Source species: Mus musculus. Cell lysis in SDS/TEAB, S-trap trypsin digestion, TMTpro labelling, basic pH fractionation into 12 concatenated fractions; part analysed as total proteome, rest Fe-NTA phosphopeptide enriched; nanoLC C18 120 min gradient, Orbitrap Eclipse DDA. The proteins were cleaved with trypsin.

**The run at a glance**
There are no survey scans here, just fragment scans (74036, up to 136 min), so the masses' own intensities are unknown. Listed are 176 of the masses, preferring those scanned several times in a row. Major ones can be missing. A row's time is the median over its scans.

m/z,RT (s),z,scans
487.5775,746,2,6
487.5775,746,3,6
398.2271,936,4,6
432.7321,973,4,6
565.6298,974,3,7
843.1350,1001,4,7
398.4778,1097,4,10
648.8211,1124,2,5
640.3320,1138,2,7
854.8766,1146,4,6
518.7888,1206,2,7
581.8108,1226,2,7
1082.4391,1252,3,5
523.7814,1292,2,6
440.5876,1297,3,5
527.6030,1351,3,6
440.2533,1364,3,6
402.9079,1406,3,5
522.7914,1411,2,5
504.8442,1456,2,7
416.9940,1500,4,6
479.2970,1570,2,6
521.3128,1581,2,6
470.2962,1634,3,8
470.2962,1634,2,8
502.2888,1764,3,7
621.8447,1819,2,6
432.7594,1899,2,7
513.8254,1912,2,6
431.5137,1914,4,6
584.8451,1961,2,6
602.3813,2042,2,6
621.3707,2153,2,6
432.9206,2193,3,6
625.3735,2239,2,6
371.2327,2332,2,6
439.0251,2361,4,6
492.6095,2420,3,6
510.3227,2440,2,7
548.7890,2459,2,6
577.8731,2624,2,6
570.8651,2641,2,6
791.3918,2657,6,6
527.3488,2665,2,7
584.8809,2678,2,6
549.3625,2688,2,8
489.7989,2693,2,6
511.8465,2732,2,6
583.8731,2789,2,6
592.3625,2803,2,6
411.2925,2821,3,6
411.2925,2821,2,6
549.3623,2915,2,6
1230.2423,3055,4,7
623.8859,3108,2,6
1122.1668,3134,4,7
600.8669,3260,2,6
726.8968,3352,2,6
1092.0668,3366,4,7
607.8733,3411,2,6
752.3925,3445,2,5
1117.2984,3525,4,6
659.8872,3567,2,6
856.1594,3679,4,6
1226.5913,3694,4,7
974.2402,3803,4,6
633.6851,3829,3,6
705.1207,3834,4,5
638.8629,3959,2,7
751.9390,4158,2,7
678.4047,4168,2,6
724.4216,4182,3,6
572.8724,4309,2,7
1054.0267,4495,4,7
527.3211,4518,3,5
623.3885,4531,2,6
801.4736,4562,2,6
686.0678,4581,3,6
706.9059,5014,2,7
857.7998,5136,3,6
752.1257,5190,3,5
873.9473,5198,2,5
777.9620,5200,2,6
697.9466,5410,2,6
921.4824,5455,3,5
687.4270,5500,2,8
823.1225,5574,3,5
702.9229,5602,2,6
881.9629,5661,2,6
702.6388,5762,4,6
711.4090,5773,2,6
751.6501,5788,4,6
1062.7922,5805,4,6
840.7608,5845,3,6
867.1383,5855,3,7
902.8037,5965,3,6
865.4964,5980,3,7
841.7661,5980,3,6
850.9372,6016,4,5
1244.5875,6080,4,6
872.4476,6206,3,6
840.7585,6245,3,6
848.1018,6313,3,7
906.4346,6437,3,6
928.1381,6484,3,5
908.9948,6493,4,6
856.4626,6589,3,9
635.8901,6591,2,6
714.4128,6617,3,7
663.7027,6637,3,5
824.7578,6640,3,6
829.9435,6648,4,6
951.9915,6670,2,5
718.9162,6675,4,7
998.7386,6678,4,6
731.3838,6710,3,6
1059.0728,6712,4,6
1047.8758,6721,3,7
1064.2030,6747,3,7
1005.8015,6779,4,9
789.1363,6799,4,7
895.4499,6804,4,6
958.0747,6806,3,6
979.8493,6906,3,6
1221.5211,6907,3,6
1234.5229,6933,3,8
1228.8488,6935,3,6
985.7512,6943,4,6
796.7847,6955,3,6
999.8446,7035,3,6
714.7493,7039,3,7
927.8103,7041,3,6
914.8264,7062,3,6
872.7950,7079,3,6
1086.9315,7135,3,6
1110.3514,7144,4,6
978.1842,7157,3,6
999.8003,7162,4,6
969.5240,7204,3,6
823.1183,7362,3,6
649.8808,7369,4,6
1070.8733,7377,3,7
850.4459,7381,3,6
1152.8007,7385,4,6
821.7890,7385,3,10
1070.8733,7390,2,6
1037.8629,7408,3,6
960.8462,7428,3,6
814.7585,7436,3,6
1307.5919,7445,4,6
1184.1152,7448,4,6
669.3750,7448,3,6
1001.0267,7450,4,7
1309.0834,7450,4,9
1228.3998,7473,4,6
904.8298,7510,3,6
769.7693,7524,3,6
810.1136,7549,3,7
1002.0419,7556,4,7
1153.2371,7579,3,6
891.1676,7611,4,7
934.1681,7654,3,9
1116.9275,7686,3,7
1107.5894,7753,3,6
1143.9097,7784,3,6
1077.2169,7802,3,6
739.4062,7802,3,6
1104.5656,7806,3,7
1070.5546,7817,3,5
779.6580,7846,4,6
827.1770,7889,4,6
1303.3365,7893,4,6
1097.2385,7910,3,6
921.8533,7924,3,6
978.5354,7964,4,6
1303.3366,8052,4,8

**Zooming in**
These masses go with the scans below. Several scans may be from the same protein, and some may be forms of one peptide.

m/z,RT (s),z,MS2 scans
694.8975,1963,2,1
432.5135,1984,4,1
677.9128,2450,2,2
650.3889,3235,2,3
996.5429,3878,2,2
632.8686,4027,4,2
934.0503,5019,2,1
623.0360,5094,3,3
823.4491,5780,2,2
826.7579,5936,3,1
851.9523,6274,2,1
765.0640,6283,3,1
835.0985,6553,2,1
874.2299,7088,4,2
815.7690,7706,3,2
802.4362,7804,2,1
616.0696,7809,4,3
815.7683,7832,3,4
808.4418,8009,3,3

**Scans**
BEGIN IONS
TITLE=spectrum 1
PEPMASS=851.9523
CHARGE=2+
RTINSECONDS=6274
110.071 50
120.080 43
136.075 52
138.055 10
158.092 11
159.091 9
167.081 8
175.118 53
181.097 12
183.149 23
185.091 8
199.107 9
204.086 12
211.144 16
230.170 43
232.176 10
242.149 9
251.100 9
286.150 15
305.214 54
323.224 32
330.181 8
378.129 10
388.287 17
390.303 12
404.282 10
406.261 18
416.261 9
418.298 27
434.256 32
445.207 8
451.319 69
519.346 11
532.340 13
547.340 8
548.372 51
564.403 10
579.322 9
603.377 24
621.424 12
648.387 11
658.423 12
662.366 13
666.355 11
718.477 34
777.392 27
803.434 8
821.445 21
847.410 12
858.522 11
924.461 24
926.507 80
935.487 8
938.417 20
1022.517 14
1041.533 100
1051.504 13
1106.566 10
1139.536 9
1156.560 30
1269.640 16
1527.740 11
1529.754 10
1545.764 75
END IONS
Hits:
1) (tmtpro)-ELN(deam)DFISYLQR	99%
Ions assigned: 175.118 (y(1) +R), 416.261 (y(3) +LQ), 579.322 (y(4) +Y), 666.355 (y(5) +S), 926.507 (y(7) +FI), 1041.533 (y(8) +D), 1156.560 (y(9) +N(deam)), 1269.640 (y(10) +L), 434.256 (b(1) +(tmtpro)-E), 547.340 (b(2) +L), 662.366 (b(3) +N(deam)), 777.392 (b(4) +D), 924.461 (b(5) +F), 158.092 (y(1)-NH3), 286.150 (y(2)-NH3), 1139.536 (y(9)-NH3), 1106.566 (b(7)-H2O), 406.261 (a(1)), 519.346 (a(2)), 242.149 (internal LQ), 251.100 (internal SY), 378.129 (internal N(deam)DF), 120.080 (imm(F)), 136.075 (imm(Y)), 305.214 (whole tag)

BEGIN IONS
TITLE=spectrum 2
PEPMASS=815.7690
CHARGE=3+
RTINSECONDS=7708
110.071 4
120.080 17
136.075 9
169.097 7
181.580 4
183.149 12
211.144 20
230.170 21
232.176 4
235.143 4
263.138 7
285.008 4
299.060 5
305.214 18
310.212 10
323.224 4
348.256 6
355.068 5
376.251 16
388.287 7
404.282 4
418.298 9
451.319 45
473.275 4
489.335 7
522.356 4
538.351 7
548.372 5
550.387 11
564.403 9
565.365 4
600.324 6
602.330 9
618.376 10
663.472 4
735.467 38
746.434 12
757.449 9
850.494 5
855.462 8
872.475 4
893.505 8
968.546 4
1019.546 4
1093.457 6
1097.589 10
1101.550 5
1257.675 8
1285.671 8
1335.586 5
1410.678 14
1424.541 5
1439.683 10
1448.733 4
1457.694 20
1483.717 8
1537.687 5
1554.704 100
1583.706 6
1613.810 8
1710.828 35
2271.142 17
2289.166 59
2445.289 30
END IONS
Hits:
1) (tmtpro)-ALEQFLQEYFDGNLK(tmtpro), carrying a sodium ion in place of a proton (+21.982 Da) at an undetermined site	90%
Ions assigned: 451.319 (y(1) +K(tmtpro)), 564.403 (y(2) +L), 735.467 (y(4) +GN), 850.494 (y(5) +D), 376.251 (b(1) +(tmtpro)-A), 489.335 (b(2) +L), 618.376 (b(3) +E), 746.434 (b(4) +Q), 893.505 (b(5) +F), 1285.671 (b(8) +LQE(na)), 1448.733 (b(9) +Y), 1710.828 (b(11) +FD), 348.256 (a(1)), 1257.675 (a(8)), 2445.289 (precursor), 120.080 (imm(F)), 136.075 (imm(Y)), 305.214 (whole tag)

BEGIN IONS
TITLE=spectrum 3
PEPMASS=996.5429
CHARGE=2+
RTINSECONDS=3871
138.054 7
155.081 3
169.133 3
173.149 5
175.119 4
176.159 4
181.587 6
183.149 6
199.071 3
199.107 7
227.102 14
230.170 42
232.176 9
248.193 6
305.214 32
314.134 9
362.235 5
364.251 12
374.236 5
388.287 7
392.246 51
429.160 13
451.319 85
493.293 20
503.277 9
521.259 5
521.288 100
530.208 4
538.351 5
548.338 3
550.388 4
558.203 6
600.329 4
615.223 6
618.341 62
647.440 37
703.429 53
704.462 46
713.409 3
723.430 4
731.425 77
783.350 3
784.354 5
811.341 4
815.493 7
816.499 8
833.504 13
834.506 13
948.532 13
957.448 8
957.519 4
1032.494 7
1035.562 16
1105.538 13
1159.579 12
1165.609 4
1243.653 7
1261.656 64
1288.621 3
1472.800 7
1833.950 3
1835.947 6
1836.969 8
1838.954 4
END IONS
Hits:
1) (tmtpro)-SEPIPESN(deam)EGPVK(tmtpro)	99%
Ions assigned: 451.319 (y(1) +K(tmtpro)), 550.388 (y(2) +V), 647.440 (y(3) +P), 704.462 (y(4) +G), 833.504 (y(5) +E), 948.532 (y(6) +N(deam)), 1035.562 (y(7) +S), 1261.656 (y(9) +PE), 392.246 (b(1) +(tmtpro)-S), 521.288 (b(2) +E), 618.341 (b(3) +P), 731.425 (b(4) +I), 957.519 (b(6) +PE), 1159.579 (b(8) +SN(deam)), 1288.621 (b(9) +E), 815.493 (y(5)-H2O), 1243.653 (y(9)-H2O), 503.277 (b(2)-H2O), 600.329 (b(3)-H2O), 713.409 (b(4)-H2O), 364.251 (a(1)), 493.293 (a(2)), 703.429 (a(4)), 155.081 (internal GP), 199.107 (internal EP-CO), 227.102 (internal EP), 314.134 (internal PES), 429.160 (internal PESN(deam)), 558.203 (internal PESN(deam)E), 615.223 (internal PESN(deam)EG), 305.214 (whole tag), 834.506 (y(5) 13C)

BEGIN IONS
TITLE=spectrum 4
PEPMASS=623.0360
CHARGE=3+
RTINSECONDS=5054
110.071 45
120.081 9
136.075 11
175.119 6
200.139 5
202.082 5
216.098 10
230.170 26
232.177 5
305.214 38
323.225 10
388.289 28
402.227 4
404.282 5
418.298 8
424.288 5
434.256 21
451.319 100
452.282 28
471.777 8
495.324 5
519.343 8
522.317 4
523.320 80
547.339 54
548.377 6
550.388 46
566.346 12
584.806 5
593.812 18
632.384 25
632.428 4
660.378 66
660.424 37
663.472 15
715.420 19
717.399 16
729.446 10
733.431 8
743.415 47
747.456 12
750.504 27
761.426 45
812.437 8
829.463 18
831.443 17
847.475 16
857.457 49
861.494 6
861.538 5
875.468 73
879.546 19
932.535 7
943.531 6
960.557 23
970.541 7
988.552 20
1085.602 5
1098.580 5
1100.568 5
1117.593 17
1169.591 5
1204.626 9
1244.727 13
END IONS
Hits:
1) (tmtpro)-FAHTNIESLVK(tmtpro)	99%
Ions assigned: 451.319 (y(1) +K(tmtpro)), 550.388 (y(2) +V), 663.472 (y(3) +L), 750.504 (y(4) +S), 879.546 (y(5) +E), 452.282 (b(1) +(tmtpro)-F), 523.320 (b(2) +A), 660.378 (b(3) +H), 761.426 (b(4) +T), 875.468 (b(5) +N), 988.552 (b(6) +I), 1117.593 (b(7) +E), 1204.626 (b(8) +S), 861.538 (y(5)-H2O), 743.415 (b(4)-H2O), 857.457 (b(5)-H2O), 970.541 (b(6)-H2O), 1100.568 (b(7)-NH3), 593.812 (b(8)-H2O++), 424.288 (a(1)), 495.324 (a(2)), 632.384 (a(3)), 733.431 (a(4)), 847.475 (a(5)), 960.557 (a(6)), 216.098 (internal TN), 110.071 (imm(H)), 120.081 (imm(F)), 305.214 (whole tag)

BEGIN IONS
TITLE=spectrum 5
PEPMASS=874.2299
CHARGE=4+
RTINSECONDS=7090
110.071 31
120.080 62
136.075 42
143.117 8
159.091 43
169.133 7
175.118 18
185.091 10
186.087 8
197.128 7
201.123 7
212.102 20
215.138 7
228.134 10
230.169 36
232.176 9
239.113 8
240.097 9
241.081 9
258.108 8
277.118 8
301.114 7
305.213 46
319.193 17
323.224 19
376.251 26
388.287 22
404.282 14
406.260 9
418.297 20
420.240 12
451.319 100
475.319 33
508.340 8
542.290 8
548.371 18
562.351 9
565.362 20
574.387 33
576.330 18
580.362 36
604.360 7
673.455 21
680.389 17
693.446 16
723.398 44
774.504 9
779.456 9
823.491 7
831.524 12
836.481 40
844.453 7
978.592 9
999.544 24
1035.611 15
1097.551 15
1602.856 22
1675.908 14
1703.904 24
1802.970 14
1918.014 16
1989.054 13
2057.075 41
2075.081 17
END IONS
Hits:
1) (tmtpro)-AVVVTGFGPFGEHTVNASWIAVQELEK(tmtpro)	99%
Ions assigned: 451.319 (y(1) +K(tmtpro)), 580.362 (y(2) +E), 693.446 (y(3) +L), 376.251 (b(1) +(tmtpro)-A), 475.319 (b(2) +V), 574.387 (b(3) +V), 673.455 (b(4) +V), 774.504 (b(5) +T), 831.524 (b(6) +G), 978.592 (b(7) +F), 1035.611 (b(8) +G), 1602.856 (b(13)), 1703.904 (b(14) +T), 1802.970 (b(15) +V), 2075.081 (b(18) +NAS), 562.351 (y(2)-H2O), 2057.075 (b(18)-H2O), 1675.908 (a(14)), 186.087 (internal NA), 201.123 (internal VT), 228.134 (internal VQ), 239.113 (internal HT), 240.097 (internal QE-H2O), 258.108 (internal QE), 110.071 (imm(H)), 120.080 (imm(F)), 159.091 (imm(W)), 305.213 (whole tag)

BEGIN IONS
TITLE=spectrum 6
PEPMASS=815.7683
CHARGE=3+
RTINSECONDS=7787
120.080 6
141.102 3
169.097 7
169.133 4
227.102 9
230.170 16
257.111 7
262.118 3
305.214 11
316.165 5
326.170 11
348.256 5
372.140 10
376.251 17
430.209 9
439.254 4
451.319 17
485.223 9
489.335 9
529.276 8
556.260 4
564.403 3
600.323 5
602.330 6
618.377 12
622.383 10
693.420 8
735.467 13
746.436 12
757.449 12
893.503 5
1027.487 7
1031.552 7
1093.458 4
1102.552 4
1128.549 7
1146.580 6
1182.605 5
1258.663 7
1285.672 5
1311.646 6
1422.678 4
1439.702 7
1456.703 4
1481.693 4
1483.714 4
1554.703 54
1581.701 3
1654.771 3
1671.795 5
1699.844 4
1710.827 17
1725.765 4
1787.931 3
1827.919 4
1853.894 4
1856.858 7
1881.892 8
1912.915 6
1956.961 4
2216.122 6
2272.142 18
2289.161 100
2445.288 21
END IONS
The same precursor as scan 2. A modification may sit on another residue here, which would move the fragments between the two sites. Recurring here: scan 2's b(2), b(3), b(4), b(5), b(11), y(1), y(2) and y(4).
Hits:
1) (tmtpro)-ALEQFLQEYFDGNLK(tmtpro) with a sodium ion in place of a proton (+21.982 Da) (unlocalised)	90%
Ions assigned: 451.319 (y(1) +K(tmtpro)), 564.403 (y(2) +L), 735.467 (y(4) +GN), 1182.605 (y(7) +YFD(na)), 1311.646 (y(8) +E), 1439.702 (y(9) +Q), 1699.844 (y(11) +FL), 1827.919 (y(12) +Q), 1956.961 (y(13) +E), 376.251 (b(1) +(tmtpro)-A), 489.335 (b(2) +L), 618.377 (b(3) +E), 746.436 (b(4) +Q), 893.503 (b(5) +F), 1710.827 (b(11)), 1881.892 (b(13) +GN), 1422.678 (y(9)-NH3), 348.256 (a(1)), 1853.894 (a(13)), 2445.288 (precursor), 120.080 (imm(F)), 305.214 (whole tag)

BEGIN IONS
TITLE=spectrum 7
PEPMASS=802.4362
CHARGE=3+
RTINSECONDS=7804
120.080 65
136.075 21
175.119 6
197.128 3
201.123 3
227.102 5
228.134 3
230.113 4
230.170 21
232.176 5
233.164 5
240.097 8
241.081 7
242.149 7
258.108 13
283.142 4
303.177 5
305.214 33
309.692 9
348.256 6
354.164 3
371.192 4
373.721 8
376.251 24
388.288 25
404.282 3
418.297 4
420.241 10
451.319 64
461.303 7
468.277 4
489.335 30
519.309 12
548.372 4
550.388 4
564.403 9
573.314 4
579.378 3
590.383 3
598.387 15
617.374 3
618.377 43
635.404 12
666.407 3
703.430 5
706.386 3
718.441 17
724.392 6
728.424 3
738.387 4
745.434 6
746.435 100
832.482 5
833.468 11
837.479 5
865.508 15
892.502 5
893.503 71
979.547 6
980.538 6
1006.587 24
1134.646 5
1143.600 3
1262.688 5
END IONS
Compared with scan 6, this peptide measures about 40.00 Da lighter. Recurring here: that scan's b(1), b(2), b(3), b(4), b(5), y(1) and y(2).
Hits:
1) (tmtpro)-ALEQFLQEYFD(-h2o)GNLK(tmtpro)	80%
2) (tmtpro)-ALEQFLQE(-h2o)YFDGNLK(tmtpro)	5%
Too few site-determining ions to place the modification firmly.
Ions assigned for the first candidate: 451.319 (y(1) +K(tmtpro)), 564.403 (y(2) +L), 832.482 (y(5) +D(-h2o)GN), 979.547 (y(6) +F), 376.251 (b(1) +(tmtpro)-A), 489.335 (b(2) +L), 618.377 (b(3) +E), 746.435 (b(4) +Q), 893.503 (b(5) +F), 1006.587 (b(6) +L), 1134.646 (b(7) +Q), 718.441 (y(4)-NH3), 728.424 (b(4)-H2O), 348.256 (a(1)), 590.383 (a(3)), 865.508 (a(5)), 228.134 (internal NL), 230.113 (internal EQ-CO), 240.097 (internal EQ-H2O), 242.149 (internal LQ), 258.108 (internal EQ), 371.192 (internal LEQ), 120.080 (imm(F)), 136.075 (imm(Y)), 305.214 (whole tag)

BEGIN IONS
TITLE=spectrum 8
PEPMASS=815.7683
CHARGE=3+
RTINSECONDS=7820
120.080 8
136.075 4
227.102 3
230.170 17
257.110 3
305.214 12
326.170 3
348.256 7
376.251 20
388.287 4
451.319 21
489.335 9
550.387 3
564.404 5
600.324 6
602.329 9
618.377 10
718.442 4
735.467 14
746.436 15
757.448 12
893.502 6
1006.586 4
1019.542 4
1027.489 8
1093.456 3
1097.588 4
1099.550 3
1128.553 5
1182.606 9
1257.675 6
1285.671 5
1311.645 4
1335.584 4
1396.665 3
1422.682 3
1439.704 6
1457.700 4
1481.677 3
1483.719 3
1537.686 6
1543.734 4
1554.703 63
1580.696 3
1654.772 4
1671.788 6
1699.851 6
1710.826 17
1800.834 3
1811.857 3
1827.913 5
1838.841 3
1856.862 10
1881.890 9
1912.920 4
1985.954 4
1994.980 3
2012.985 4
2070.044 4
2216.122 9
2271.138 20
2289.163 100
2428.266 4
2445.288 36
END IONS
Same precursor as scan 6. Shared peaks include that scan's y(1), y(2), y(4), y(7), y(8), y(9), y(11) and y(12).
Hits:
1) (tmtpro)-ALEQFLQEYFDGNLK(tmtpro) with a sodium ion in place of a proton (+21.982 Da); the site is not settled	90%
Ions assigned: 451.319 (y(1) +K(tmtpro)), 564.404 (y(2) +L), 735.467 (y(4) +GN), 1019.542 (y(6) +FD(na)), 1182.606 (y(7) +Y), 1311.645 (y(8) +E), 1439.704 (y(9) +Q), 1699.851 (y(11) +FL), 1827.913 (y(12) +Q), 2070.044 (y(14) +LE), 376.251 (b(1) +(tmtpro)-A), 489.335 (b(2) +L), 618.377 (b(3) +E), 746.436 (b(4) +Q), 893.502 (b(5) +F), 1006.586 (b(6) +L), 1710.826 (b(11)), 1881.890 (b(13) +GN), 1994.980 (b(14) +L), 718.442 (y(4)-NH3), 1422.682 (y(9)-NH3), 348.256 (a(1)), 2445.288 (precursor), 120.080 (imm(F)), 136.075 (imm(Y)), 305.214 (whole tag)

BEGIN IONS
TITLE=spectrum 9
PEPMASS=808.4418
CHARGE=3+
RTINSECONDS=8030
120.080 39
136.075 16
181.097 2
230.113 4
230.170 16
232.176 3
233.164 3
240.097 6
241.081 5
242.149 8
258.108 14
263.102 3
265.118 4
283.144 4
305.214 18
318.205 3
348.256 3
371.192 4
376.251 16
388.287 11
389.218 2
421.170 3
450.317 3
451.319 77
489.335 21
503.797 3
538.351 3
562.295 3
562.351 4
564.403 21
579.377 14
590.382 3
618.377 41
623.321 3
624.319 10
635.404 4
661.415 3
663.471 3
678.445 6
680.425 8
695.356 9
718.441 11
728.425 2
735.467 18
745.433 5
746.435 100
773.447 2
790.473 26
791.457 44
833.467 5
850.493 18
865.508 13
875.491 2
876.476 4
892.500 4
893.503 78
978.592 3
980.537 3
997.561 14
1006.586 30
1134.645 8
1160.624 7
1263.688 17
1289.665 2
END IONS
Against scan 6, this peptide measures about 21.98 Da lighter. The peaks in common include scan 6's b(1), b(2), b(3), b(4), b(5), y(1), y(2) and y(4). Moved by the same mass: scan 6's y(7) to 1160.624, y(8) to 1289.665.
Hits:
1) (tmtpro)-ALEQFLQEYFDGNLK(tmtpro)	99%
Ions assigned: 451.319 (y(1) +K(tmtpro)), 564.403 (y(2) +L), 678.445 (y(3) +N), 735.467 (y(4) +G), 850.493 (y(5) +D), 997.561 (y(6) +F), 1160.624 (y(7) +Y), 1289.665 (y(8) +E), 376.251 (b(1) +(tmtpro)-A), 489.335 (b(2) +L), 618.377 (b(3) +E), 746.435 (b(4) +Q), 893.503 (b(5) +F), 1006.586 (b(6) +L), 1134.645 (b(7) +Q), 1263.688 (b(8) +E), 661.415 (y(3)-NH3), 718.441 (y(4)-NH3), 833.467 (y(5)-NH3), 980.537 (y(6)-NH3), 728.425 (b(4)-H2O), 875.491 (b(5)-H2O), 876.476 (b(5)-NH3), 348.256 (a(1)), 590.382 (a(3)), 865.508 (a(5)), 978.592 (a(6)), 230.113 (internal EQ-CO), 240.097 (internal EQ-H2O), 242.149 (internal LQ), 258.108 (internal EQ), 263.102 (internal FD), 371.192 (internal LEQ), 389.218 (internal QFL), 421.170 (internal QEY), 120.080 (imm(F)), 136.075 (imm(Y)), 305.214 (whole tag)

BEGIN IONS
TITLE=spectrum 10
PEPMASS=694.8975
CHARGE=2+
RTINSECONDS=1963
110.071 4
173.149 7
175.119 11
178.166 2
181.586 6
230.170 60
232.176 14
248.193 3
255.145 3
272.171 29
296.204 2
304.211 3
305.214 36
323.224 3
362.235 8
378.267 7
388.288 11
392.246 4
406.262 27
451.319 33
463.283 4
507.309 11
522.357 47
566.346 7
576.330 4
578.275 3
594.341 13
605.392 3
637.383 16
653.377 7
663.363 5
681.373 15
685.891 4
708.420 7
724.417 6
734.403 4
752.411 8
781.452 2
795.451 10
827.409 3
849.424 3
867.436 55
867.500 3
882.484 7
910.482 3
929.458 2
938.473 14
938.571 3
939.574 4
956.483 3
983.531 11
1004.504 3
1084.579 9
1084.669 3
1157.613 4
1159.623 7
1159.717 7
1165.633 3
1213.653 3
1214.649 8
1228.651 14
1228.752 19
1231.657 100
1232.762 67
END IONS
Hits:
1) (tmtpro)-TTSSADAK(tmtpro)	99%
Ions assigned: 451.319 (y(1) +K(tmtpro)), 522.357 (y(2) +A), 637.383 (y(3) +D), 708.420 (y(4) +A), 795.451 (y(5) +S), 882.484 (y(6) +S), 983.531 (y(7) +T), 406.262 (b(1) +(tmtpro)-T), 507.309 (b(2) +T), 594.341 (b(3) +S), 681.373 (b(4) +S), 752.411 (b(5) +A), 867.436 (b(6) +D), 938.473 (b(7) +A), 576.330 (b(3)-H2O), 663.363 (b(4)-H2O), 734.403 (b(5)-H2O), 849.424 (b(6)-H2O), 378.267 (a(1)), 566.346 (a(3)), 653.377 (a(4)), 724.417 (a(5)), 910.482 (a(7)), 685.891 (precursor-H2O++), 305.214 (whole tag)

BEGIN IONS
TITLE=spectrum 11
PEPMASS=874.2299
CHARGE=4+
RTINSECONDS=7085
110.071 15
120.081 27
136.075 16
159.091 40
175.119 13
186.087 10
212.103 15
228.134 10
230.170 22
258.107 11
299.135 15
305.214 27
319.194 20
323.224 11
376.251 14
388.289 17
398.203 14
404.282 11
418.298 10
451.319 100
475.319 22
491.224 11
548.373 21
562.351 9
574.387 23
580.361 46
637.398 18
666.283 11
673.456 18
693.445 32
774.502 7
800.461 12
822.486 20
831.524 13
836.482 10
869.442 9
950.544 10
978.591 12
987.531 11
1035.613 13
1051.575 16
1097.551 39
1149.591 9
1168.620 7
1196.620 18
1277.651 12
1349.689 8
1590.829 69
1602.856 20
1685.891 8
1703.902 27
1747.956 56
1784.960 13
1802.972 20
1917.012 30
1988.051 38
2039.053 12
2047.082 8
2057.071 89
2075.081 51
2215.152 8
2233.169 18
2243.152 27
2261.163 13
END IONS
The same precursor as scan 5 and at about the same time. The peaks in common include scan 5's b(8), b(13), b(14), b(15), b(18), y(1), y(2) and y(3).
Hits:
1) (tmtpro)-AVVVTGFGPFGEHTVNASWIAVQELEK(tmtpro)	99%
Ions assigned: 451.319 (y(1) +K(tmtpro)), 580.361 (y(2) +E), 693.445 (y(3) +L), 822.486 (y(4) +E), 950.544 (y(5) +Q), 2215.152 (y(17)), 376.251 (b(1) +(tmtpro)-A), 475.319 (b(2) +V), 574.387 (b(3) +V), 673.456 (b(4) +V), 774.502 (b(5) +T), 831.524 (b(6) +G), 978.591 (b(7) +F), 1035.613 (b(8) +G), 1602.856 (b(13)), 1703.902 (b(14) +T), 1802.972 (b(15) +V), 1917.012 (b(16) +N), 1988.051 (b(17) +A), 2075.081 (b(18) +S), 2261.163 (b(19) +W), 562.351 (y(2)-H2O), 1685.891 (b(14)-H2O), 1784.960 (b(15)-H2O), 2057.071 (b(18)-H2O), 2243.152 (b(19)-H2O), 2047.082 (a(18)), 2233.169 (a(19)), 186.087 (internal NA), 228.134 (internal VQ), 258.107 (internal QE), 110.071 (imm(H)), 120.081 (imm(F)), 159.091 (imm(W)), 305.214 (whole tag)

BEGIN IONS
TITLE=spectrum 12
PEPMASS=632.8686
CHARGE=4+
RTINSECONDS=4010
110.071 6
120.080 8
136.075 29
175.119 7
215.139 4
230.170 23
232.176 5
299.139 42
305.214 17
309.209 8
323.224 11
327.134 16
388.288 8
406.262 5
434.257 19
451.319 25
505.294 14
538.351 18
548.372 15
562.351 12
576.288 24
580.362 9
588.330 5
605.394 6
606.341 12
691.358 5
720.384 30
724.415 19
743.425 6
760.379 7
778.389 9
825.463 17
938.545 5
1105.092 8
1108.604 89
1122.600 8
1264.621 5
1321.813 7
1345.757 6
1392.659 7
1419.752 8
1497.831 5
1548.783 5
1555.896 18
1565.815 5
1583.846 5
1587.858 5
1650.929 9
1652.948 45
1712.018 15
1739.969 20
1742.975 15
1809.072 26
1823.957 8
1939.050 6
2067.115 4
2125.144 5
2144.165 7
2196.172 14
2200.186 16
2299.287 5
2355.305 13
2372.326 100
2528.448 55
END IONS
Hits:
1) (tmtpro)-EATNPPIIQEEK(tmtpro)PK(tmtpro) plus a sodium ion in place of a proton (+21.982 Da), site not determined	90%
Ions assigned: 451.319 (y(1) +K(tmtpro)), 548.372 (y(2) +P), 1712.018 (y(9)), 1809.072 (y(10) +P), 434.257 (b(1) +(tmtpro)-E), 505.294 (b(2) +A), 606.341 (b(3) +T), 720.384 (b(4) +N), 1419.752 (b(10)), 1548.783 (b(11) +E), 588.330 (b(3)-H2O), 406.262 (a(1)), 2528.448 (precursor), 305.214 (whole tag)

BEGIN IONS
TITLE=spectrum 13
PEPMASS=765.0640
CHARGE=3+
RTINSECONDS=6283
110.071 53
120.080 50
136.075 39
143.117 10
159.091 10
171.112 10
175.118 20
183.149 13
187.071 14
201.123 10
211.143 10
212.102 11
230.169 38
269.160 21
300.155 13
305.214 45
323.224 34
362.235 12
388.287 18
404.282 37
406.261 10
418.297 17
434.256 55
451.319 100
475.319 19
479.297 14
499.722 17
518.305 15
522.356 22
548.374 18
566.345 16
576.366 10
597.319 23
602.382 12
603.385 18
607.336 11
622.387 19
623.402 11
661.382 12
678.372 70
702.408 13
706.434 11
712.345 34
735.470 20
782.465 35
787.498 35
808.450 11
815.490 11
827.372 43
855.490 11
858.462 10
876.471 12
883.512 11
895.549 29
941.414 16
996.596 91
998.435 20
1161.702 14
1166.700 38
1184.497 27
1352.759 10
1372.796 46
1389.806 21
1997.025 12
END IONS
Hits:
1) (tmtpro)-EYDDNGEGITIFRPLHL	99%
Ions assigned: 269.160 (y(2) +HL), 479.297 (y(4) +PL), 782.465 (y(6) +FR), 895.549 (y(7) +I), 996.596 (y(8) +T), 1166.700 (y(10) +GI), 1352.759 (y(12) +GE), 434.256 (b(1) +(tmtpro)-E), 597.319 (b(2) +Y), 712.345 (b(3) +D), 827.372 (b(4) +D), 941.414 (b(5) +N), 998.435 (b(6) +G), 1184.497 (b(8) +EG), 406.261 (a(1)), 300.155 (internal EGI), 518.305 (internal TIFR), 110.071 (imm(H)), 120.080 (imm(F)), 136.075 (imm(Y)), 305.214 (whole tag)

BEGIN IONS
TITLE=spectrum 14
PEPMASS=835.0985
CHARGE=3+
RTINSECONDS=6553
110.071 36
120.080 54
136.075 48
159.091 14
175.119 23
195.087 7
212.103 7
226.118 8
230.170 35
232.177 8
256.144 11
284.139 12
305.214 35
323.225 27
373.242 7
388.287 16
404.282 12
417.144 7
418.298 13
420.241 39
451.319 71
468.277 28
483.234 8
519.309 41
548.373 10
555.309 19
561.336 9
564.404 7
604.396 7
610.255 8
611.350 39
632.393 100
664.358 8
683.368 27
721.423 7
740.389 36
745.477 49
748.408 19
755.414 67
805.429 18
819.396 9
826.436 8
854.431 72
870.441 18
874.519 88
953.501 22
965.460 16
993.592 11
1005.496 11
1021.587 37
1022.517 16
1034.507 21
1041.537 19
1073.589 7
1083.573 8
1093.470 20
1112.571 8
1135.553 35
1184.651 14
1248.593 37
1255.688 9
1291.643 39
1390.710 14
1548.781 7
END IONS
Hits:
1) (tmtpro)-DVLIEFYAPWC(cam)GHC(cam)K(tmtpro)	99%
Ions assigned: 451.319 (y(1) +K(tmtpro)), 611.350 (y(2) +C(cam)), 748.408 (y(3) +H), 805.429 (y(4) +G), 965.460 (y(5) +C(cam)), 483.234 (y(5)++), 1248.593 (y(7) +PW), 420.241 (b(1) +(tmtpro)-D), 519.309 (b(2) +V), 632.393 (b(3) +L), 745.477 (b(4) +I), 874.519 (b(5) +E), 1021.587 (b(6) +F), 1184.651 (b(7) +Y), 1255.688 (b(8) +A), 604.396 (a(3)), 993.592 (a(6)), 195.087 (internal GH), 256.144 (internal PW-CO), 284.139 (internal PW), 110.071 (imm(H)), 120.080 (imm(F)), 136.075 (imm(Y)), 159.091 (imm(W)), 305.214 (whole tag)

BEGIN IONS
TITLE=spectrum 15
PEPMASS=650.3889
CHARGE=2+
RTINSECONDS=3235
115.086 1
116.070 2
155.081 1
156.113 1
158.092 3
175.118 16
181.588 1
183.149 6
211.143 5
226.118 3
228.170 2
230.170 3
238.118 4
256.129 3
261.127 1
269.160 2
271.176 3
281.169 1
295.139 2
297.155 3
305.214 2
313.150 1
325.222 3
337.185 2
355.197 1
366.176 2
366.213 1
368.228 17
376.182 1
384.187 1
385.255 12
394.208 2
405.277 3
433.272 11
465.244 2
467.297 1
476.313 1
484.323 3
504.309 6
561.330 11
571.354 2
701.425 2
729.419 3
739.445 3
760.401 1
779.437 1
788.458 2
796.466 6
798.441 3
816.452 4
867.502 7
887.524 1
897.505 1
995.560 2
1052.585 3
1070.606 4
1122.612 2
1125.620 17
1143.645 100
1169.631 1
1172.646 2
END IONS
Hits:
1) (tmtpro)-QAGPASVPLR	99%
Ions assigned: 175.118 (y(1) +R), 385.255 (y(3) +PL), 484.323 (y(4) +V), 571.354 (y(5) +S), 739.445 (y(7) +PA), 796.466 (y(8) +G), 867.502 (y(9) +A), 433.272 (b(1) +(tmtpro)-Q), 504.309 (b(2) +A), 561.330 (b(3) +G), 729.419 (b(5) +PA), 816.452 (b(6) +S), 158.092 (y(1)-NH3), 271.176 (y(2)-NH3), 368.228 (y(3)-NH3), 467.297 (y(4)-NH3), 779.437 (y(8)-NH3), 798.441 (b(6)-H2O), 897.505 (b(7)-H2O), 405.277 (a(1)), 476.313 (a(2)), 701.425 (a(5)), 788.458 (a(6)), 226.118 (internal AGP), 238.118 (internal PAS-H2O), 256.129 (internal PAS), 297.155 (internal AGPA), 313.150 (internal GPAS), 355.197 (internal PASV), 305.214 (whole tag)

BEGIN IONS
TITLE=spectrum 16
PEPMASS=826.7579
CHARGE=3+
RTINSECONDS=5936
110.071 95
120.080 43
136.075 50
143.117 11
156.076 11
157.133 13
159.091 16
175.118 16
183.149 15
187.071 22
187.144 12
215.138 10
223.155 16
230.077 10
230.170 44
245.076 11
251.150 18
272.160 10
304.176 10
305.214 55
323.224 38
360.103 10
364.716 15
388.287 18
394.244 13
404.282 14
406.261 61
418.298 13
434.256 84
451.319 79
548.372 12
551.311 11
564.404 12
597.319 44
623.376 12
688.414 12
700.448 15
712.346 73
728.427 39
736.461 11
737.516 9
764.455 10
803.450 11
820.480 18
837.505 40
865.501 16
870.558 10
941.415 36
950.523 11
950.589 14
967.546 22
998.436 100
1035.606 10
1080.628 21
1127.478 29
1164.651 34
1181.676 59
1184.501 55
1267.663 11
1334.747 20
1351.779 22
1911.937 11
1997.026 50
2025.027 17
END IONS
Relative to scan 13, this peptide measures about 185.08 Da heavier. The peaks in common include that scan's b(1), b(2), b(3), b(5), b(6) and b(8). Shifted by that mass: that scan's y(6) to 967.546 (y(8) here), y(7) to 1080.628 (y(9) here), y(8) to 1181.676 (y(10) here), y(10) to 1351.779 (y(12) here).
Hits:
1) (tmtpro)-EYDDNGEGITIFRPLHLAN	98%
Ions assigned: 820.480 (y(7)), 967.546 (y(8) +F), 1080.628 (y(9) +I), 1181.676 (y(10) +T), 1351.779 (y(12) +GI), 434.256 (b(1) +(tmtpro)-E), 597.319 (b(2) +Y), 712.346 (b(3) +D), 941.415 (b(5) +DN), 998.436 (b(6) +G), 1127.478 (b(7) +E), 1184.501 (b(8) +G), 1911.937 (b(14)), 2025.027 (b(15) +L), 187.071 (y(2)-NH3), 803.450 (y(7)-NH3), 950.523 (y(8)-NH3), 1164.651 (y(10)-NH3), 1334.747 (y(12)-NH3), 406.261 (a(1)), 1997.026 (a(15)), 187.144 (internal IT-CO), 215.138 (internal IT), 223.155 (internal LH-CO), 230.077 (internal DN), 251.150 (internal LH), 272.160 (internal GIT), 304.176 (internal FR), 110.071 (imm(H)), 120.080 (imm(F)), 136.075 (imm(Y)), 305.214 (whole tag)

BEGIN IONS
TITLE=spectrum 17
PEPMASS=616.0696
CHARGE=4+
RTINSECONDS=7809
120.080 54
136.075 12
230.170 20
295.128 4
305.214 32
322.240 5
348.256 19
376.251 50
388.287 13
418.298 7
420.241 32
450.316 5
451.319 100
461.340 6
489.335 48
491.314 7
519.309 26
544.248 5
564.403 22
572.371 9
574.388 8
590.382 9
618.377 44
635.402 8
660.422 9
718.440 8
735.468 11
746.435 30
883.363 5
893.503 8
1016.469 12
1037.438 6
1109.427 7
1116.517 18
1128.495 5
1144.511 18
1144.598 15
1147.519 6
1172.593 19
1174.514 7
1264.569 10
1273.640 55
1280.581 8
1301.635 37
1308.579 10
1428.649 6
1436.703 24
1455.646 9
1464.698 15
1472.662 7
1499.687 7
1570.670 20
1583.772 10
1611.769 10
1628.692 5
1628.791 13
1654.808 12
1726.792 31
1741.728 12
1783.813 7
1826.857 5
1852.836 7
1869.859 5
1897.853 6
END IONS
Against scan 9, this peptide measures about 37.95 Da heavier. The peaks in common include that scan's b(1), b(2), b(3), b(4), b(5), y(1), y(2) and y(4). Moved by the same mass: scan 9's b(8) to 1301.635.
Hits:
1) (tmtpro)-ALEQFLQEYFDGNLK(tmtpro) and a calcium ion in place of two protons (+37.947 Da), position not fixed by the fragments	90%
Ions assigned: 451.319 (y(1) +K(tmtpro)), 564.403 (y(2) +L), 735.468 (y(4) +GN), 376.251 (b(1) +(tmtpro)-A), 489.335 (b(2) +L), 618.377 (b(3) +E), 746.435 (b(4) +Q), 893.503 (b(5) +F), 1301.635 (b(8) +LQE(ca)), 1464.698 (b(9) +Y), 1611.769 (b(10) +F), 1726.792 (b(11) +D), 1783.813 (b(12) +G), 1897.853 (b(13) +N), 718.440 (y(4)-NH3), 1826.857 (y(12)-NH3), 348.256 (a(1)), 461.340 (a(2)), 590.382 (a(3)), 1273.640 (a(8)), 1436.703 (a(9)), 1583.772 (a(10)), 1869.859 (a(13)), 120.080 (imm(F)), 136.075 (imm(Y)), 305.214 (whole tag)

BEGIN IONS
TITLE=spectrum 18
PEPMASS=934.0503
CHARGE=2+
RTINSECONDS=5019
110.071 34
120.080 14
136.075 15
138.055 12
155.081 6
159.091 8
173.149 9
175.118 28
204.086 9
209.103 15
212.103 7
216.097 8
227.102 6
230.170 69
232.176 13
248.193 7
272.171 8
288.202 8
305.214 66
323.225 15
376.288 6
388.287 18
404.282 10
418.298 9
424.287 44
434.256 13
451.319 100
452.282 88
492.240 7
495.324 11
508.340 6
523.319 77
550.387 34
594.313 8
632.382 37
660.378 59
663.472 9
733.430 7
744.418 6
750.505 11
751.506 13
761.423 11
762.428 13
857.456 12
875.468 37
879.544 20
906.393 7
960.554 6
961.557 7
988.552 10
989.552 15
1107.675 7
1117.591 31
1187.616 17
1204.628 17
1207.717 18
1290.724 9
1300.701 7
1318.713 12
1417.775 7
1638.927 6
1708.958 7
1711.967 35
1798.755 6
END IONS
The same neutral mass as scan 4, in a different charge state. Shared peaks include scan 4's b(6), b(7), b(8), y(1), y(2), y(3), y(4) and y(5).
Hits:
1) (tmtpro)-FAHTNIESLVK(tmtpro)	99%
Ions assigned: 451.319 (y(1) +K(tmtpro)), 550.387 (y(2) +V), 663.472 (y(3) +L), 750.505 (y(4) +S), 879.544 (y(5) +E), 1207.717 (y(8) +TNI), 452.282 (b(1) +(tmtpro)-F), 523.319 (b(2) +A), 660.378 (b(3) +H), 761.423 (b(4) +T), 875.468 (b(5) +N), 988.552 (b(6) +I), 1117.591 (b(7) +E), 1204.628 (b(8) +S), 857.456 (b(5)-H2O), 424.287 (a(1)), 495.324 (a(2)), 632.382 (a(3)), 733.430 (a(4)), 960.554 (a(6)), 209.103 (internal AH), 216.097 (internal TN), 110.071 (imm(H)), 120.080 (imm(F)), 305.214 (whole tag), 961.557 (a(6) 13C)

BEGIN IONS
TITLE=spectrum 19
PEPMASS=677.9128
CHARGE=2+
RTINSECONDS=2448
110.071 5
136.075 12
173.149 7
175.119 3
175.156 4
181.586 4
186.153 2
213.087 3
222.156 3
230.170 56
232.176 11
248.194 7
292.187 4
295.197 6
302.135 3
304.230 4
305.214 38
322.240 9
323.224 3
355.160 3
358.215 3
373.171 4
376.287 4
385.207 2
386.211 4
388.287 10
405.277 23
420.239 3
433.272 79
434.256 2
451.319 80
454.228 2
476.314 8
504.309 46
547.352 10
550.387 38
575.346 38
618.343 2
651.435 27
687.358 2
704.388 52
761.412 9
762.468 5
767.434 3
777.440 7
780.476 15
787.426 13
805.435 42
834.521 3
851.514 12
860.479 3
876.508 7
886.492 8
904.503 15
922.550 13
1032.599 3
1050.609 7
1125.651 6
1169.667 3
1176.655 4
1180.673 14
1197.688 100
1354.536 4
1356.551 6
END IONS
Hits:
1) (tmtpro)-QAAETVK(tmtpro)	99%
Ions assigned: 451.319 (y(1) +K(tmtpro)), 550.387 (y(2) +V), 651.435 (y(3) +T), 780.476 (y(4) +E), 851.514 (y(5) +A), 922.550 (y(6) +A), 433.272 (b(1) +(tmtpro)-Q), 504.309 (b(2) +A), 575.346 (b(3) +A), 704.388 (b(4) +E), 805.435 (b(5) +T), 904.503 (b(6) +V), 762.468 (y(4)-H2O), 687.358 (b(4)-NH3), 787.426 (b(5)-H2O), 886.492 (b(6)-H2O), 405.277 (a(1)), 476.314 (a(2)), 547.352 (a(3)), 777.440 (a(5)), 876.508 (a(6)), 302.135 (internal AET), 373.171 (internal AAET), 305.214 (whole tag)

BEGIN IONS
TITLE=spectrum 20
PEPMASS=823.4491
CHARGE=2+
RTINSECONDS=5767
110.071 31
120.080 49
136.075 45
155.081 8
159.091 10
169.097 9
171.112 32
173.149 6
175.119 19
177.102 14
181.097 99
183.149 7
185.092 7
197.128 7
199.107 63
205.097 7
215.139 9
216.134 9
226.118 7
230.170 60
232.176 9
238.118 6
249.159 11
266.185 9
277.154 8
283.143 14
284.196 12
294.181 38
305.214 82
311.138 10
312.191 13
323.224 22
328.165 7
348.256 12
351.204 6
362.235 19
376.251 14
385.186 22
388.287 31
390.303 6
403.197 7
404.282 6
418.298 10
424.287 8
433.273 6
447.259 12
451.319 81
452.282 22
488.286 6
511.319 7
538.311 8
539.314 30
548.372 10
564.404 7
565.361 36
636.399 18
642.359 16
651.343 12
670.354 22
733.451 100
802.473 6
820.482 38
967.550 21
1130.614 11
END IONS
Hits:
1) GFPTIYFSPANK(tmtpro)	99%
Ions assigned: 451.319 (y(1) +K(tmtpro)), 565.361 (y(2) +N), 636.399 (y(3) +A), 733.451 (y(4) +P), 820.482 (y(5) +S), 967.550 (y(6) +F), 1130.614 (y(7) +Y), 205.097 (b(2) +GF), 403.197 (b(4) +PT), 802.473 (y(5)-H2O), 385.186 (b(4)-H2O), 177.102 (a(2)), 294.181 (internal PTI-H2O), 312.191 (internal PTI), 120.080 (imm(F)), 136.075 (imm(Y)), 305.214 (whole tag)

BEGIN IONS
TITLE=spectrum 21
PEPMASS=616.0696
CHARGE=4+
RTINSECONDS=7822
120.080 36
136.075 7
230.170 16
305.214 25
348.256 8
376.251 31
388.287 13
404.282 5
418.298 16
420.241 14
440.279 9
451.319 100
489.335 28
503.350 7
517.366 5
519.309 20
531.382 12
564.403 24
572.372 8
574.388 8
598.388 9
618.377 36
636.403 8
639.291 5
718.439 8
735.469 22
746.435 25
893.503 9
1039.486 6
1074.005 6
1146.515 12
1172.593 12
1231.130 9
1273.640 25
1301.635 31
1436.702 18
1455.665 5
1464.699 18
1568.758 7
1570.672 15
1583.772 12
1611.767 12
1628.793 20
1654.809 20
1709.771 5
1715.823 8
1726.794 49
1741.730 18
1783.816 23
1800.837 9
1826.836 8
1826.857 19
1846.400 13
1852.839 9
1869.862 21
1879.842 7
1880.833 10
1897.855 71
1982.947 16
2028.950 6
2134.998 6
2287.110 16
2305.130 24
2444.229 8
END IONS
The same precursor as scan 17 and at about the same time. Shared peaks include scan 17's b(9), b(10), b(11), b(12), b(13), y(1), y(2) and y(4).
Hits:
1) (tmtpro)-ALEQFLQEYFDGNLK(tmtpro) and a calcium ion in place of two protons (+37.947 Da), position not fixed by the fragments	90%
Ions assigned: 451.319 (y(1) +K(tmtpro)), 564.403 (y(2) +L), 735.469 (y(4) +GN), 1455.665 (y(9)), 1568.758 (y(10) +L), 1715.823 (y(11) +F), 376.251 (b(1) +(tmtpro)-A), 489.335 (b(2) +L), 618.377 (b(3) +E), 746.435 (b(4) +Q), 893.503 (b(5) +F), 1301.635 (b(8) +LQE(ca)), 1464.699 (b(9) +Y), 1611.767 (b(10) +F), 1726.794 (b(11) +D), 1783.816 (b(12) +G), 1897.855 (b(13) +N), 718.439 (y(4)-NH3), 1826.857 (y(12)-NH3), 1709.771 (b(11)-NH3), 1879.842 (b(13)-H2O), 1880.833 (b(13)-NH3), 348.256 (a(1)), 1273.640 (a(8)), 1436.702 (a(9)), 1583.772 (a(10)), 1869.862 (a(13)), 1231.130 (precursor++), 120.080 (imm(F)), 136.075 (imm(Y)), 305.214 (whole tag)

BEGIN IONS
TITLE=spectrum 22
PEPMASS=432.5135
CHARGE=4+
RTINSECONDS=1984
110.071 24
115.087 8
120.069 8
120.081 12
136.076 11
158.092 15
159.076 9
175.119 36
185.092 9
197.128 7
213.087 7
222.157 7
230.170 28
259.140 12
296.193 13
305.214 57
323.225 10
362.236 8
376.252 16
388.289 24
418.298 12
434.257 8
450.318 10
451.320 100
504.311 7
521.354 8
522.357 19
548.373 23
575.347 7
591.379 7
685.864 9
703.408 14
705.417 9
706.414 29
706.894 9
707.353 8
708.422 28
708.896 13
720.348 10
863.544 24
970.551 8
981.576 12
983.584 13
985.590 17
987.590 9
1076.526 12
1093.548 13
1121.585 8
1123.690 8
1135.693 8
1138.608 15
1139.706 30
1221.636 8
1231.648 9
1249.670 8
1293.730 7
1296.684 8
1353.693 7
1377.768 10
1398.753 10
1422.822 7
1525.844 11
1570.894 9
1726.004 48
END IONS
Hits: unidentified

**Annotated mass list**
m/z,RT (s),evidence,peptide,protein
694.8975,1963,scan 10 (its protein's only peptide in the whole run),(tmtpro)-TTSSADAK(tmtpro),Secisbp2 (rests on one peptide)
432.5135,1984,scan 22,unknown,-
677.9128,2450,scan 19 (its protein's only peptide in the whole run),(tmtpro)-QAAETVK(tmtpro),Sptbn1 (rests on one peptide)
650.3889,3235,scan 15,(tmtpro)-QAGPASVPLR,Pdia3
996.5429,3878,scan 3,(tmtpro)-SEPIPESN(deam)EGPVK(tmtpro),Pdia3
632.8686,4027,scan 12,"(tmtpro)-EATNPPIIQEEK(tmtpro)PK(tmtpro), carrying a sodium ion in place of a proton (+21.982 Da) at an undetermined site",Pdia3
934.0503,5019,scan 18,(tmtpro)-FAHTNIESLVK(tmtpro),Pdia3
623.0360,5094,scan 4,(tmtpro)-FAHTNIESLVK(tmtpro),Pdia3
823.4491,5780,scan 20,GFPTIYFSPANK(tmtpro),Pdia3
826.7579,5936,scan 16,(tmtpro)-EYDDNGEGITIFRPLHLAN,Pdia3
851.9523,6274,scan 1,(tmtpro)-ELN(deam)DFISYLQR,Pdia3
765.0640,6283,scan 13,(tmtpro)-EYDDNGEGITIFRPLHL,Pdia3
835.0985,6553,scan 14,(tmtpro)-DVLIEFYAPWC(cam)GHC(cam)K(tmtpro),Pdia3 (or a close relative)
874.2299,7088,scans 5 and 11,(tmtpro)-AVVVTGFGPFGEHTVNASWIAVQELEK(tmtpro),Pgpep1
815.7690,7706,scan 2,(tmtpro)-ALEQFLQEYFDGNLK(tmtpro) with a sodium ion in place of a proton (+21.982 Da); the site is not settled,Pdia3
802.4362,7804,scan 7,(tmtpro)-ALEQFLQEYFD(-h2o)GNLK(tmtpro) (site uncertain),Pdia3
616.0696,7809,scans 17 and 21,(tmtpro)-ALEQFLQEYFDGNLK(tmtpro) with a calcium ion in place of two protons (+37.947 Da) (unlocalised),Pdia3
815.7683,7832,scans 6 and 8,(tmtpro)-ALEQFLQEYFDGNLK(tmtpro) + a sodium ion in place of a proton (+21.982 Da) (site open),Pdia3
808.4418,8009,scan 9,(tmtpro)-ALEQFLQEYFDGNLK(tmtpro),Pdia3

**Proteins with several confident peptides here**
- Scans 1, 2, 3, 4, 6, 7, 8, 9, 12, 13, 14, 15, 16, 17, 18, 20 and 21: 10 peptides of Protein disulfide-isomerase A3 (Pdia3, P27773). These scans cover residues 131-140, 184-213, 348-362, 367-379, 396-410, 449-460 and 472-496 of its 505 residues. 1 of the peptides could also come from a close relative.